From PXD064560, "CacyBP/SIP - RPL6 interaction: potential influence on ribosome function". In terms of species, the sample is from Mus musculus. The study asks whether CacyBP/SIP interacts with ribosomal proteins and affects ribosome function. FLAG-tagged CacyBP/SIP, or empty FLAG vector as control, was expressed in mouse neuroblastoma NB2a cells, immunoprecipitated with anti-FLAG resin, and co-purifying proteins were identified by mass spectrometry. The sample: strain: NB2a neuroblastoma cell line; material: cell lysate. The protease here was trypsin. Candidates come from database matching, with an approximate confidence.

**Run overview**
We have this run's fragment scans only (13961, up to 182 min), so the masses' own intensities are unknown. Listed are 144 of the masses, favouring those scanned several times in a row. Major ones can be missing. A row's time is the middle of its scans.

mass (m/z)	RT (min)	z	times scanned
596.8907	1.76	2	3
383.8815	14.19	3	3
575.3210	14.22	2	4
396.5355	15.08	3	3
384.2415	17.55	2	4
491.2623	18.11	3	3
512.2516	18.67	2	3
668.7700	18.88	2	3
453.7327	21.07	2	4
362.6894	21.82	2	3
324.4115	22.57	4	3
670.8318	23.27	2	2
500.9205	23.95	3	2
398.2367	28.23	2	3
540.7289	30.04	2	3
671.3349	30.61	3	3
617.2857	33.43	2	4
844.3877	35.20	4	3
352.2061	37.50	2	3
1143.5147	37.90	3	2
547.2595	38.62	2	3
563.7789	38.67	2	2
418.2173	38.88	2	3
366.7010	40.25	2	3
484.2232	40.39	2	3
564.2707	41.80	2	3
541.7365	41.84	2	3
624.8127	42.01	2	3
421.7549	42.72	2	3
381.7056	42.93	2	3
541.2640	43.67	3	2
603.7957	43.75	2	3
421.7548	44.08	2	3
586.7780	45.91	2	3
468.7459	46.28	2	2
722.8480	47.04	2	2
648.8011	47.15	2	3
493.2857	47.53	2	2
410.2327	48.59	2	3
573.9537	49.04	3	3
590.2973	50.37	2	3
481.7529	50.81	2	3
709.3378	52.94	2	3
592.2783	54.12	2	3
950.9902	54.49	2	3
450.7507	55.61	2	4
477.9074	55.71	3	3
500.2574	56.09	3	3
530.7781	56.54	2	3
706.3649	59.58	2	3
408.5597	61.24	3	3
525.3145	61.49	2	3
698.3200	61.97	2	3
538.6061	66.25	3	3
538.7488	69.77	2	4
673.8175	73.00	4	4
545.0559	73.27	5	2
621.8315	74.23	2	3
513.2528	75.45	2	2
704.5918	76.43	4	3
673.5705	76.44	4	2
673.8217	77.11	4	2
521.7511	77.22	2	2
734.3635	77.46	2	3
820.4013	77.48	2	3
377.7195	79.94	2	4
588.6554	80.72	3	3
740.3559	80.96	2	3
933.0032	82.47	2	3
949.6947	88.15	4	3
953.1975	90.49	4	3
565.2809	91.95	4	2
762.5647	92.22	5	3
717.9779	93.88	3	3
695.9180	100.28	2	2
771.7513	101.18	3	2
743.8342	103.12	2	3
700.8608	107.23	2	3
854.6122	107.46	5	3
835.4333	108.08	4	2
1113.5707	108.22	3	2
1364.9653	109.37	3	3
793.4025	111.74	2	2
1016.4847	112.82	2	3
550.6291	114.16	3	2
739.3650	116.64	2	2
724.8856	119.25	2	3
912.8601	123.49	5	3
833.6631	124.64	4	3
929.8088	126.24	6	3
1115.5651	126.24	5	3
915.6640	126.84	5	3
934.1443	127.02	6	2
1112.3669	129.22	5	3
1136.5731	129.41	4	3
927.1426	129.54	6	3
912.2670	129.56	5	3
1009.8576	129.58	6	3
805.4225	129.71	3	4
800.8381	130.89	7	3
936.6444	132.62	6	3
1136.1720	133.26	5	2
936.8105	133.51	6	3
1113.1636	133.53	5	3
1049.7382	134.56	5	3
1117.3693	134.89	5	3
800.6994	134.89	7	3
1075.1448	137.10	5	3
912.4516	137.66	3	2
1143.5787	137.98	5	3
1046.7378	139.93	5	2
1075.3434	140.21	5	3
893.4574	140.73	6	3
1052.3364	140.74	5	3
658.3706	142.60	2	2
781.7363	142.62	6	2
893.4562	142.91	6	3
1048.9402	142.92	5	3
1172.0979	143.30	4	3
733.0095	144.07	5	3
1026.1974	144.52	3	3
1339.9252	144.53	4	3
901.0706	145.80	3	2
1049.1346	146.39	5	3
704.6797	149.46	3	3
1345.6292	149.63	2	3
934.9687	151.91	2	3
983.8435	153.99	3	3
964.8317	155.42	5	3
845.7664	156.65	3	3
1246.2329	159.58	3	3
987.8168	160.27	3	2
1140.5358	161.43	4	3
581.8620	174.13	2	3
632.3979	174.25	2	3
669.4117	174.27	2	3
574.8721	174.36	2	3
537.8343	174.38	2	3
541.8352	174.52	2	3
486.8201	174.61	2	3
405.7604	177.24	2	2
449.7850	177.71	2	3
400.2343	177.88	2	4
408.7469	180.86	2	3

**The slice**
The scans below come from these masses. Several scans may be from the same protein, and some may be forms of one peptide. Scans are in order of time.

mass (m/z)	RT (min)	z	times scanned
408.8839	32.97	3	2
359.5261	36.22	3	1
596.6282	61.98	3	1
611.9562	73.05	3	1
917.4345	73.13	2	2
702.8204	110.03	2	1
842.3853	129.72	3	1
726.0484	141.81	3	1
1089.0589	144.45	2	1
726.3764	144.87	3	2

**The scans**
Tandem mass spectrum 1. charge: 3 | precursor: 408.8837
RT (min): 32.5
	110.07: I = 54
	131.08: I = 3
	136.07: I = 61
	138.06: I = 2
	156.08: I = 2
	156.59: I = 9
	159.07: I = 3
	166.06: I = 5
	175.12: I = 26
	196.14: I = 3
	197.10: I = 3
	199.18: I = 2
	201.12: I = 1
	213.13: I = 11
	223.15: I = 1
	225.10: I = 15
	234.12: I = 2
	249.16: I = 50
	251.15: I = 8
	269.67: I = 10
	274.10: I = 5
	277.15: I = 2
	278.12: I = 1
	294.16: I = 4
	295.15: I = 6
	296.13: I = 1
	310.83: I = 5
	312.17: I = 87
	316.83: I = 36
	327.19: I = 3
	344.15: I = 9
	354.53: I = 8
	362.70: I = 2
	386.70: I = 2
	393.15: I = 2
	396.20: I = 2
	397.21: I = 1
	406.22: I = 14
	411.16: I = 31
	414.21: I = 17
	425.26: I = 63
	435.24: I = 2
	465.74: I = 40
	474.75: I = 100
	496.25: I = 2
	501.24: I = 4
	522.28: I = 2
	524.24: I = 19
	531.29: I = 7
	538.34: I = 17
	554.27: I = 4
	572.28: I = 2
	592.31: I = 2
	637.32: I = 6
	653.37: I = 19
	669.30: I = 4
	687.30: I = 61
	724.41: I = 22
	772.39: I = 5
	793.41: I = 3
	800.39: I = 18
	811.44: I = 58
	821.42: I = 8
Interpretation: YIHSADIIHR (99%)
Source protein: Mitogen-activated protein kinase 14 (Mapk14, P47811)
Fragment matches:
y1	175.12
y2	312.17
y2²⁺	156.59
y3	425.26
y3²⁺	213.13
y4	538.34
y4²⁺	269.67
y5	653.37
y5²⁺	327.19
y6	724.41
y6²⁺	362.70
y7	811.44
y7²⁺	406.22
y8²⁺	474.75
y8³⁺	316.83
y9²⁺	531.29
y9³⁺	354.53
b2	277.15
b3	414.21
b4	501.24
b5	572.28
b6	687.30
b6²⁺	344.15
b7	800.39
y2-H2O	294.16
y2-NH3	295.15
y7-H2O²⁺	397.21
y8-H2O²⁺	465.74
y9-H2O²⁺	522.28
b3-H2O	396.20
b5-H2O	554.27
b6-H2O	669.30
a2	249.16
a7	772.39
int SA-CO	131.08
int SA	159.07
int HS-CO	197.10
int IH-CO	223.15
int HS	225.10
int IH	251.15
int SAD	274.10
int HSAD	411.16
Imm-H	110.07
Imm-Y	136.07

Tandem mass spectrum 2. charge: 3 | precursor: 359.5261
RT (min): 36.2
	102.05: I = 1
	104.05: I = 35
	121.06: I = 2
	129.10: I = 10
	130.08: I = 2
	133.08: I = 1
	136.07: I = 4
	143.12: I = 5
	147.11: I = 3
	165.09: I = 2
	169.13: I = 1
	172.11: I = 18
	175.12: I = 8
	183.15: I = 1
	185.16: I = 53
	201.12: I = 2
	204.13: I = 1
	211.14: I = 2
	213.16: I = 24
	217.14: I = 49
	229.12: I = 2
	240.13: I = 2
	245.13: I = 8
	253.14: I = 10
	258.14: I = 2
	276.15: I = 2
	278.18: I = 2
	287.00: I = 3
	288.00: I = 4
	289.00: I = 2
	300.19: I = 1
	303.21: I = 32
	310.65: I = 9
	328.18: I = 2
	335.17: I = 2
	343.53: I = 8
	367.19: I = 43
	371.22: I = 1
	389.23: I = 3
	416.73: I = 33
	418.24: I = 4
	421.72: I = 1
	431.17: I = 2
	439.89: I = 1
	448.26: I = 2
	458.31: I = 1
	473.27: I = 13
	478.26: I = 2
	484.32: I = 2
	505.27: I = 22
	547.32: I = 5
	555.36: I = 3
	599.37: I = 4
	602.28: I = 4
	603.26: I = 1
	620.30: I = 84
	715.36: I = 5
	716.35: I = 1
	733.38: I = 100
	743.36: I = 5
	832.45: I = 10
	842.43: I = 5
Interpretation: MLVLDSDKR (99%)
Source protein: Mitogen-activated protein kinase 14 (Mapk14, P47811)
Fragment matches:
y1	175.12
y2	303.21
y3	418.24
y4	505.27
y4²⁺	253.14
y5	620.30
y5²⁺	310.65
y6	733.38
y6²⁺	367.19
y7	832.45
y7²⁺	416.73
y8²⁺	473.27
b2	245.13
y5-H2O	602.28
y5-NH3	603.26
y6-H2O	715.36
y6-NH3	716.35
a2	217.14
int LV-CO	185.16
int LD-CO	201.12
int LV	213.16
int LD	229.12
int VLD	328.18
int LDSD	431.17
Imm-M	104.05

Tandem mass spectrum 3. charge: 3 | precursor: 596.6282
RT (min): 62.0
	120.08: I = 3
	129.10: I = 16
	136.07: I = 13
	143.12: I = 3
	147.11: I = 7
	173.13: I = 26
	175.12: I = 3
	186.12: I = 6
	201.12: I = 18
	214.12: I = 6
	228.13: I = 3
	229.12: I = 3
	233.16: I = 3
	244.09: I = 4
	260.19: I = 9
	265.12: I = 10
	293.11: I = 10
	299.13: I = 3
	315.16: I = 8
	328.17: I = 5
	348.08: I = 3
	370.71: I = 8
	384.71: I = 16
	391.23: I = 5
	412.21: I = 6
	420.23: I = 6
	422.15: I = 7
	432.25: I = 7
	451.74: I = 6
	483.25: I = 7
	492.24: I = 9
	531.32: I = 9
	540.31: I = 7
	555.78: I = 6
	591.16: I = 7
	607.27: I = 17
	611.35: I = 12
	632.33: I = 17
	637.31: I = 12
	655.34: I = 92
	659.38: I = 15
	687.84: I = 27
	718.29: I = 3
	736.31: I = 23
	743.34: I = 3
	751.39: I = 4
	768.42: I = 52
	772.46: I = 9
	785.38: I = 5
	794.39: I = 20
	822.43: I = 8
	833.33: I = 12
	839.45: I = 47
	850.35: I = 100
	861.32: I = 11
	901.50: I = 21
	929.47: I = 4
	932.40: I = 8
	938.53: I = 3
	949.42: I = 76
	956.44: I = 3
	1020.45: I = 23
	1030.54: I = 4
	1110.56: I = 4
Interpretation: DLKPSNLAVNEDCELK (99%)
Source protein: Mitogen-activated protein kinase 14 (Mapk14, P47811)
Fragment matches:
y1	147.11
y2	260.19
y4	492.24
y5	607.27
y6	736.31
y7	850.35
y8	949.42
y9	1020.45
b2	229.12
b6	655.34
b6²⁺	328.17
b7	768.42
b7²⁺	384.71
b8	839.45
b8²⁺	420.23
b9	938.53
y1-H2O	129.10
y7-NH3	833.33
y8-NH3	932.40
b7-NH3	751.39
b8-NH3	822.43
a2	201.12
int VN-CO	186.12
int VN	214.12
int NL	228.13
int NE	244.09
int PSN	299.13
int SNL	315.16
int EDC	348.08
int PSNL	412.21
int PSNLA	483.25

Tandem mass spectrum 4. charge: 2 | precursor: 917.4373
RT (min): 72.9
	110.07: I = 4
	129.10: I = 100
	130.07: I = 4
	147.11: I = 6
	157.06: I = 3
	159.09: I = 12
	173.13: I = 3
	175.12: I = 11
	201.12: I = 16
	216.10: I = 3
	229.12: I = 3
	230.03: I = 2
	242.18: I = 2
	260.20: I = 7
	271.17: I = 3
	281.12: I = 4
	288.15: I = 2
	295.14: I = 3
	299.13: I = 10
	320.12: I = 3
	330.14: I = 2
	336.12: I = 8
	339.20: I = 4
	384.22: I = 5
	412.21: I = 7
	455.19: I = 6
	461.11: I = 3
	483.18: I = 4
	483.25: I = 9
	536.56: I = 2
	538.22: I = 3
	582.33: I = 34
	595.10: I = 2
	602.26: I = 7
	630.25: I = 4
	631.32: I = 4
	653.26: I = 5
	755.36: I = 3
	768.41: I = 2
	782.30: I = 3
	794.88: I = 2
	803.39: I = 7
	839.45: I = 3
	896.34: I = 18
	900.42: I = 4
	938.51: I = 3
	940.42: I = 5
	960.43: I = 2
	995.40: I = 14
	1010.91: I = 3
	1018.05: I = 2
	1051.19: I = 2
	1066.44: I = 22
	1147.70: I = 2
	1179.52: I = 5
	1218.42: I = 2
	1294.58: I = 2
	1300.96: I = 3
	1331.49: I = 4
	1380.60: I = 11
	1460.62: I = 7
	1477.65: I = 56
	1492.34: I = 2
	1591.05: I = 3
Relative to scan 3, this peptide measures about 46.00 Da heavier. The peaks in common include that scan's b2, b7, b8, b9, y1 and y2. Shifted by that mass: scan 3's y5 to 653.26, y6 to 782.30, y7 to 896.34, y8 to 995.40, y9 to 1066.44.
Interpretation: DLKPSNLAVNEDC(+45.99)ELK (99%)
Source protein: Mitogen-activated protein kinase 14 (Mapk14, P47811)
Fragment matches:
y1	147.11
y2	260.20
y4	538.22
y5	653.26
y6	782.30
y7	896.34
y8	995.40
y9	1066.44
y10	1179.52
y12	1380.60
y13	1477.65
y14²⁺	803.39
b2	229.12
b7	768.41
b8	839.45
b9	938.51
y1-H2O	129.10
y2-H2O	242.18
y13-NH3	1460.62
y14-NH3²⁺	794.88
b3-H2O	339.20
a2	201.12
int PSN-H2O	281.12
int PSN	299.13
int PSNL	412.21
int PSNLA	483.25

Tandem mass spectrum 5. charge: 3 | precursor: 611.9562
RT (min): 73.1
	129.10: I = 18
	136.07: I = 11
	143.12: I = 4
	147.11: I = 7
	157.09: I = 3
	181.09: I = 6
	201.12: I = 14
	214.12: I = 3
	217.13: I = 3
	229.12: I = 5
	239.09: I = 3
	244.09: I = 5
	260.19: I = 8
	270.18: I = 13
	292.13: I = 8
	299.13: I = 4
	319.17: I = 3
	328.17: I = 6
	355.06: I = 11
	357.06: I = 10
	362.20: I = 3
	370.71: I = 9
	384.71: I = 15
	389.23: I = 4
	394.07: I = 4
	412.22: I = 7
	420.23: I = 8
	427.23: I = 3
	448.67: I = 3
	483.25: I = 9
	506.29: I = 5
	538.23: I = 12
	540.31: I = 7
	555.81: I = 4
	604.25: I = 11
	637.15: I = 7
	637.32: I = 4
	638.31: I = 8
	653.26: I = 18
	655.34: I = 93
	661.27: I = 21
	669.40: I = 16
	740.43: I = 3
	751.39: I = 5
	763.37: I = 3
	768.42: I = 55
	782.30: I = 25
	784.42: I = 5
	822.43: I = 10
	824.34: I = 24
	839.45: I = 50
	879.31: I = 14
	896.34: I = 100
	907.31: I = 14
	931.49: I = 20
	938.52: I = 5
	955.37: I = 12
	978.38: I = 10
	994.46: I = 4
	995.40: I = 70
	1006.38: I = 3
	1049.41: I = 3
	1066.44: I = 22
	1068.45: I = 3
The same neutral mass as scan 4, at another charge and at about the same time. Recurring here: that scan's y1, y2, y4, y5, y6, y7, y8 and y9.
Interpretation: DLKPSNLAVNEDC(+45.99)ELK (99%)
Source protein: Mitogen-activated protein kinase 14 (Mapk14, P47811)
Fragment matches:
y1	147.11
y2	260.19
y3	389.23
y4	538.23
y5	653.26
y6	782.30
y7	896.34
y7²⁺	448.67
y8	995.40
y9	1066.44
b2	229.12
b6	655.34
b6²⁺	328.17
b7	768.42
b7²⁺	384.71
b8	839.45
b8²⁺	420.23
b9	938.52
y1-H2O	129.10
y7-NH3	879.31
y8-NH3	978.38
y9-NH3	1049.41
b6-H2O	637.32
b6-NH3	638.31
b6-H2O²⁺	319.17
b7-NH3	751.39
b8-NH3	822.43
a2	201.12
a7	740.43
int VN	214.12
int NE	244.09
int PSN	299.13
int EDC(+45.99)	394.07
int PSNL	412.22
int KPSN	427.23
int PSNLA	483.25

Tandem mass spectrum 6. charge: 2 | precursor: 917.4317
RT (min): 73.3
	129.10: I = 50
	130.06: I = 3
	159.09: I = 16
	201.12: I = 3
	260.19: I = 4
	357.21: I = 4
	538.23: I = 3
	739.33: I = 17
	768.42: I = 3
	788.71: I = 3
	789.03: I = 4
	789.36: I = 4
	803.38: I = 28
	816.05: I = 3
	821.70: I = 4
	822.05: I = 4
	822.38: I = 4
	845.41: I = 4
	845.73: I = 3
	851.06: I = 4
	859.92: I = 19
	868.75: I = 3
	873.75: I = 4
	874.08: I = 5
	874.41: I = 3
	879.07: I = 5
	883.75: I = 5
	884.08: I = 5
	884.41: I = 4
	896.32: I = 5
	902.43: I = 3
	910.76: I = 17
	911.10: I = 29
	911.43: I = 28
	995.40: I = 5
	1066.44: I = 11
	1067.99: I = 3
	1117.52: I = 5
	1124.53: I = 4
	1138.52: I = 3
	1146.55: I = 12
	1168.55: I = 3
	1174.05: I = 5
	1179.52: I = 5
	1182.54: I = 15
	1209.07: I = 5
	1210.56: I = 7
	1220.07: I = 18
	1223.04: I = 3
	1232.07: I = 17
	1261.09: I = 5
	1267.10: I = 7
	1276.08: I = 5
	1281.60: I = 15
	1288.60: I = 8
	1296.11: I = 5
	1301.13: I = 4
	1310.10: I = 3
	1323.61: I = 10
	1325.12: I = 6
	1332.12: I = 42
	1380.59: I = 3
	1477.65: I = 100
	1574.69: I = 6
The same neutral mass as scan 5, in a different charge state and at about the same time. The peaks in common include scan 5's b7, y2, y4, y7, y8 and y9.
Interpretation: DLKPSNLAVNEDC(+45.99)ELK (99%)
Source protein: Mitogen-activated protein kinase 14 (Mapk14, P47811)
Fragment matches:
y2	260.19
y4	538.23
y7	896.32
y8	995.40
y9	1066.44
y10	1179.52
y12	1380.59
y13	1477.65
y13²⁺	739.33
y14²⁺	803.38
y15²⁺	859.92
b3	357.21
b7	768.42
b14	1574.69
y1-H2O	129.10
a2	201.12

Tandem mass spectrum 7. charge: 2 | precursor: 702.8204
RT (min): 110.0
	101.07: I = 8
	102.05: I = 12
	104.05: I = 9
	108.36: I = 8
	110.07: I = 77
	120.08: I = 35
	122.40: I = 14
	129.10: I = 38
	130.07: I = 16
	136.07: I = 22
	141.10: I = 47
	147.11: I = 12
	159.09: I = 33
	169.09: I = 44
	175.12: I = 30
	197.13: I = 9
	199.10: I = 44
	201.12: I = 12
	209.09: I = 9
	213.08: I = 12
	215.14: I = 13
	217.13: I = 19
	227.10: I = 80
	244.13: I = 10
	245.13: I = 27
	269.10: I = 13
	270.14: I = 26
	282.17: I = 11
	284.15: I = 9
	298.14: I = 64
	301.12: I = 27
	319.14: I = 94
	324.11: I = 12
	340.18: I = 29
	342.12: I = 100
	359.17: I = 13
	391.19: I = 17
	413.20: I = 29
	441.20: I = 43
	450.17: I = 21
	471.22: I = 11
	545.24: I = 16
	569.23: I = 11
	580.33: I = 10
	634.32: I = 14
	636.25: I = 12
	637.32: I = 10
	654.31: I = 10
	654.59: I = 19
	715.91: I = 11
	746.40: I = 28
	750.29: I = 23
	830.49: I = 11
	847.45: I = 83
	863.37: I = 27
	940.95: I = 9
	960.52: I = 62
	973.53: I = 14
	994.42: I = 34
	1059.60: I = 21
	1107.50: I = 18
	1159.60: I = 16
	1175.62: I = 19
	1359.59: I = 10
Interpretation: APEIMLNWMHY (99%)
Source protein: Mitogen-activated protein kinase 14 (Mapk14, P47811) (or a close relative)
Fragment matches:
y2	319.14
y3	450.17
y4	636.25
y5	750.29
y6	863.37
y7	994.42
y8	1107.50
b2	169.09
b3	298.14
y2-H2O	301.12
a2	141.10
a3	270.14
int PEI	340.18
int MLN	359.17
int MLNW	545.24
Imm-E	102.05
Imm-M	104.05
Imm-H	110.07
Imm-Y	136.07
Imm-W	159.09

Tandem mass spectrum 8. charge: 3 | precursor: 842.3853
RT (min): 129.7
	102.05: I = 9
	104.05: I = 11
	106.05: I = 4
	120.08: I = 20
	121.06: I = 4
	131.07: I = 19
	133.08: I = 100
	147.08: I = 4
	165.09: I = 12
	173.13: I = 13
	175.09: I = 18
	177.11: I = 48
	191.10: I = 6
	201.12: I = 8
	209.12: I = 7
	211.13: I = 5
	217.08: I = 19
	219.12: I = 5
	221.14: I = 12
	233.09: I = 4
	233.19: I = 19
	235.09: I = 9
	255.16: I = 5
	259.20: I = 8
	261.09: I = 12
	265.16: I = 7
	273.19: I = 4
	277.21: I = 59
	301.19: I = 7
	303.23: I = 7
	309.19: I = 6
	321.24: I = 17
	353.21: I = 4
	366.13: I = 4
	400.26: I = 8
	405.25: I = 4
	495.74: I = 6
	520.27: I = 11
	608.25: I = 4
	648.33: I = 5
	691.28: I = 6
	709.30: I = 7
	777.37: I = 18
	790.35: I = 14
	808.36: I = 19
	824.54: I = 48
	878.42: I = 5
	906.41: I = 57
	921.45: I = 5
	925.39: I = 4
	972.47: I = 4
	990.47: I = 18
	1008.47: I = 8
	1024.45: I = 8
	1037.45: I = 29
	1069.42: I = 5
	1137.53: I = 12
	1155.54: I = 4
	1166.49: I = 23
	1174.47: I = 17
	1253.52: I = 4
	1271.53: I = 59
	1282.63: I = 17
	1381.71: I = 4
Interpretation: SLTYDEVISFVPPPLDQEEMES (99%)
Source protein: Mitogen-activated protein kinase 14 (Mapk14, P47811)
Fragment matches:
y1	106.05
y2	235.09
y3	366.13
y10	1174.47
y11	1271.53
b2	201.12
b6	709.30
b7	808.36
b8	921.45
b9	1008.47
b10	1155.54
y2-H2O	217.08
y11-H2O	1253.52
b6-H2O	691.28
b7-H2O	790.35
b9-H2O	990.47
b10-H2O	1137.53
a2	173.13
int PPPL	405.25
int PPPLD	520.27
int PPPLDQ	648.33
Imm-E	102.05
Imm-M	104.05
Imm-F	120.08

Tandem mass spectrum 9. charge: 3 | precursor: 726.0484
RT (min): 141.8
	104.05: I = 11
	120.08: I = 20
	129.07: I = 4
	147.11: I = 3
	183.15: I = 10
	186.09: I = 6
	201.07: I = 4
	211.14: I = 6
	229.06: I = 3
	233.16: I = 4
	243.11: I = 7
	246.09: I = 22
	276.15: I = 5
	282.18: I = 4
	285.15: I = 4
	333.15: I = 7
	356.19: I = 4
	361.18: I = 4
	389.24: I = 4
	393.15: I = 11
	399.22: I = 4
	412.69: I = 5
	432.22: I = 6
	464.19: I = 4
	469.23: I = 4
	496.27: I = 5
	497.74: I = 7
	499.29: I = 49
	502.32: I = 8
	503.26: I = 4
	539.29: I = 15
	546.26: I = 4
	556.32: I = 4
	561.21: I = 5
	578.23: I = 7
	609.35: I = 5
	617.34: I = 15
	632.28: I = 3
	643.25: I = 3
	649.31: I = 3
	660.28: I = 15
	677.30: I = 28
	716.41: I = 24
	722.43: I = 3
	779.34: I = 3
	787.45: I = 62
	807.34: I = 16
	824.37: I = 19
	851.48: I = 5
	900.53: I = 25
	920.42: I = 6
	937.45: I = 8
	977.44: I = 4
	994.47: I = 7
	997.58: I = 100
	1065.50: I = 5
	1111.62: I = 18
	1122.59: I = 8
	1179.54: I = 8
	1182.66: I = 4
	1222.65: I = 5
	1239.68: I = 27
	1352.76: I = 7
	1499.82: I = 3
Interpretation: MNFANVFIGANPLAVDLLEK (99%)
Source protein: Mitogen-activated protein kinase 14 (Mapk14, P47811)
Fragment matches:
y1	147.11
y2	276.15
y3	389.24
y4	502.32
y5	617.34
y6	716.41
y7	787.45
y8	900.53
y9	997.58
y9²⁺	499.29
y10	1111.62
y10²⁺	556.32
y11	1182.66
y12	1239.68
y13	1352.76
y14	1499.82
b2	246.09
b3	393.15
b4	464.19
b5	578.23
b6	677.30
b7	824.37
b8	937.45
b9	994.47
b10	1065.50
b11	1179.54
y12-NH3	1222.65
b2-NH3	229.06
b5-NH3	561.21
b6-NH3	660.28
b7-NH3	807.34
b8-NH3	920.42
b9-NH3	977.44
a6	649.31
int PL-CO	183.15
int PL	211.14
int GAN	243.11
int PLA	282.18
int ANV	285.15
int NFA	333.15
int IGAN	356.19
int NVF	361.18
int LAVD	399.22
int FANV	432.22
int PLAVD	496.27
int PLAVDL	609.35
Imm-M	104.05
Imm-F	120.08

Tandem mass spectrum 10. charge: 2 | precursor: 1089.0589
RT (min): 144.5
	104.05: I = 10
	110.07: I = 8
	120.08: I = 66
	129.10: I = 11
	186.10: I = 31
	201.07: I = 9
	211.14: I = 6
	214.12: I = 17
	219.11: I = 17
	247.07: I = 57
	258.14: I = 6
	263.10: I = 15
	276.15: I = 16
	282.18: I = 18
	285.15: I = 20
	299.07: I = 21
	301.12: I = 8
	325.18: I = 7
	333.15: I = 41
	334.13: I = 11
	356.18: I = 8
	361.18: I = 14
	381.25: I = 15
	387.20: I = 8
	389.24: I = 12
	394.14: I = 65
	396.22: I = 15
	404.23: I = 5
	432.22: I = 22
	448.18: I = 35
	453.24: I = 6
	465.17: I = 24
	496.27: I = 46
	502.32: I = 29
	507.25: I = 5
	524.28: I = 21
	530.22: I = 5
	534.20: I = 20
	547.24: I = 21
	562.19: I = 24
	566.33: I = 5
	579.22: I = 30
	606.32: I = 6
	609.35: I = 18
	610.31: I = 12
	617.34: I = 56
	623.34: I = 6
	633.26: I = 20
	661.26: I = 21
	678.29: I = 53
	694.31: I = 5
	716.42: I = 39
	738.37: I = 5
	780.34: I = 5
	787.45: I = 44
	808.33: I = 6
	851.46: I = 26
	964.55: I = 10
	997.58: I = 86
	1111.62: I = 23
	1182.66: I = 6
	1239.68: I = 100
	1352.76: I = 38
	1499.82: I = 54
Against scan 9, this peptide measures about 0.98 Da heavier. Recurring here: that scan's y6, y7, y9, y10, y11, y12, y13 and y14. Shifted by that mass: scan 9's b2 to 247.07, b3 to 394.14, b4 to 465.17, b5 to 579.22, b6 to 678.29.
Interpretation: MN(+0.98)FANVFIGANPLAVDLLEK (98%)
Source protein: Mitogen-activated protein kinase 14 (Mapk14, P47811)
Fragment matches:
y2	276.15
y3	389.24
y4	502.32
y5	617.34
y6	716.42
y7	787.45
y9	997.58
y10	1111.62
y11	1182.66
y12	1239.68
y13	1352.76
y14	1499.82
b2	247.07
b3	394.14
b4	465.17
b5	579.22
b6	678.29
y1-H2O	129.10
y2-H2O	258.14
b5-NH3	562.19
b6-NH3	661.26
b7-NH3	808.33
int PL	211.14
int NV	214.12
int N(+0.98)F	263.10
int PLA	282.18
int ANV	285.15
int NPL	325.18
int FAN	333.15
int NVF	361.18
int PLAV	381.25
int ANPL	396.22
int FANV	432.22
int N(+0.98)FAN	448.18
int PLAVD	496.27
int PLAVDL	609.35
Imm-M	104.05
Imm-F	120.08

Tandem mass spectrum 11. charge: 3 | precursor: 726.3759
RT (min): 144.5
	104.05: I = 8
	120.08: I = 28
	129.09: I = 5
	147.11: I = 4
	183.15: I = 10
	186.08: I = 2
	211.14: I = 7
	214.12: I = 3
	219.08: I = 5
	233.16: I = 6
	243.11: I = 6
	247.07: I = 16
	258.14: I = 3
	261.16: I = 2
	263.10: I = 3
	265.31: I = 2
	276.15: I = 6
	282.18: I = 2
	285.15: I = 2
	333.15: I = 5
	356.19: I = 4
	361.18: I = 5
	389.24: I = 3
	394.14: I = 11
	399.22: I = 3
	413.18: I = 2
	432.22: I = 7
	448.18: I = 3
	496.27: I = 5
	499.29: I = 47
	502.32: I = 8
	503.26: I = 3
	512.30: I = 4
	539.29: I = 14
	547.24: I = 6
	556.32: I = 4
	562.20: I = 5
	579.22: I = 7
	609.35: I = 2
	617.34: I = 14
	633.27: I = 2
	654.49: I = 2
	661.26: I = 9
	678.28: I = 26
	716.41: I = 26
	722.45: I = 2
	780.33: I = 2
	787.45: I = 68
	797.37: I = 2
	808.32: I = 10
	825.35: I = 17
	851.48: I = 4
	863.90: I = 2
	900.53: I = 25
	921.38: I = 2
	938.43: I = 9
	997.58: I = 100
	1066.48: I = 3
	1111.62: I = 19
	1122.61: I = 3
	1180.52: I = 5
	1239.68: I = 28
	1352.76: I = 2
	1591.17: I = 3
The same neutral mass as scan 10, in a different charge state and at about the same time. Recurring here: that scan's y4, y5, y6, y7, y9, y10, y12 and y13.
Interpretation: MN(+0.98)FANVFIGANPLAVDLLEK (98%)
Source protein: Mitogen-activated protein kinase 14 (Mapk14, P47811)
Fragment matches:
y1	147.11
y2	276.15
y3	389.24
y4	502.32
y5	617.34
y6	716.41
y7	787.45
y8	900.53
y9	997.58
y9²⁺	499.29
y10	1111.62
y10²⁺	556.32
y12	1239.68
y13	1352.76
b2	247.07
b3	394.14
b5	579.22
b6	678.28
b7	825.35
b8	938.43
b10	1066.48
y2-H2O	258.14
b6-NH3	661.26
b7-NH3	808.32
a2	219.08
int PL-CO	183.15
int AN	186.08
int PL	211.14
int NV	214.12
int FI-CO	233.16
int GAN	243.11
int FI	261.16
int N(+0.98)F	263.10
int PLA	282.18
int ANV	285.15
int FAN	333.15
int IGAN	356.19
int NVF	361.18
int LAVD	399.22
int FANV	432.22
int PLAVD	496.27
int PLAVDL	609.35
Imm-M	104.05
Imm-F	120.08

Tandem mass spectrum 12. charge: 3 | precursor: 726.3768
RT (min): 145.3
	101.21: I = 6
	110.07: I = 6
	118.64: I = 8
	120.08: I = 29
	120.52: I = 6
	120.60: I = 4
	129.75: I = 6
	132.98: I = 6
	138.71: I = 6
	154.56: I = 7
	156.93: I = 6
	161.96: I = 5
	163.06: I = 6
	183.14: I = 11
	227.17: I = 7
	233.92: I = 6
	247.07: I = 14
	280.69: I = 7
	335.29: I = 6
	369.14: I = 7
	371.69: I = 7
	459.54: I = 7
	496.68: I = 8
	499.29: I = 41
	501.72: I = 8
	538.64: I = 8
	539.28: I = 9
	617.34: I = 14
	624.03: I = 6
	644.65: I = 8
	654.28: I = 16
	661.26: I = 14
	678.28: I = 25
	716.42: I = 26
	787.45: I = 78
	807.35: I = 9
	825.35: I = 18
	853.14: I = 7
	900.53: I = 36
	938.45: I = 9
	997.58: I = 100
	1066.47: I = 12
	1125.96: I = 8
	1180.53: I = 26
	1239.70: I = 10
The same precursor as scan 11. Recurring here: scan 11's b10, y5, y6, y7, y8, y9, y9²⁺ and y12.
Interpretation: MN(+0.98)FANVFIGANPLAVDLLEK (85%)
Source protein: Mitogen-activated protein kinase 14 (Mapk14, P47811)
Fragment matches:
y5	617.34
y6	716.42
y7	787.45
y8	900.53
y9	997.58
y9²⁺	499.29
y12	1239.70
b2	247.07
b6	678.28
b7	825.35
b8	938.45
b10	1066.47
b11	1180.53
b6-NH3	661.26
b7-H2O	807.35
int LL	227.17
Imm-F	120.08

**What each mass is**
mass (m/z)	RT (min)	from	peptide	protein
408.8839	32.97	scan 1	YIHSADIIHR	Mapk14
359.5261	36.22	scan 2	MLVLDSDKR	Mapk14
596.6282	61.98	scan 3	DLKPSNLAVNEDCELK	Mapk14
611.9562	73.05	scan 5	DLKPSNLAVNEDC(+45.99)ELK	Mapk14
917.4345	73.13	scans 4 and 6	DLKPSNLAVNEDC(+45.99)ELK	Mapk14
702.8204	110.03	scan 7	APEIMLNWMHY	Mapk14 (or a close relative)
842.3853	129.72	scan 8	SLTYDEVISFVPPPLDQEEMES	Mapk14
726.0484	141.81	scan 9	MNFANVFIGANPLAVDLLEK	Mapk14
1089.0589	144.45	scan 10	MN(+0.98)FANVFIGANPLAVDLLEK	Mapk14
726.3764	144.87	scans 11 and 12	MN(+0.98)FANVFIGANPLAVDLLEK	Mapk14

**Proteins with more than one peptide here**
- Scans 1, 2, 3, 4, 5, 6, 7, 8, 9, 10, 11 and 12: 6 peptides of Mitogen-activated protein kinase 14 (Mapk14, P47811). These scans cover residues 140-165, 190-200, 268-296 and 339-360 of its 360 residues. 1 of the peptides could also come from a close relative.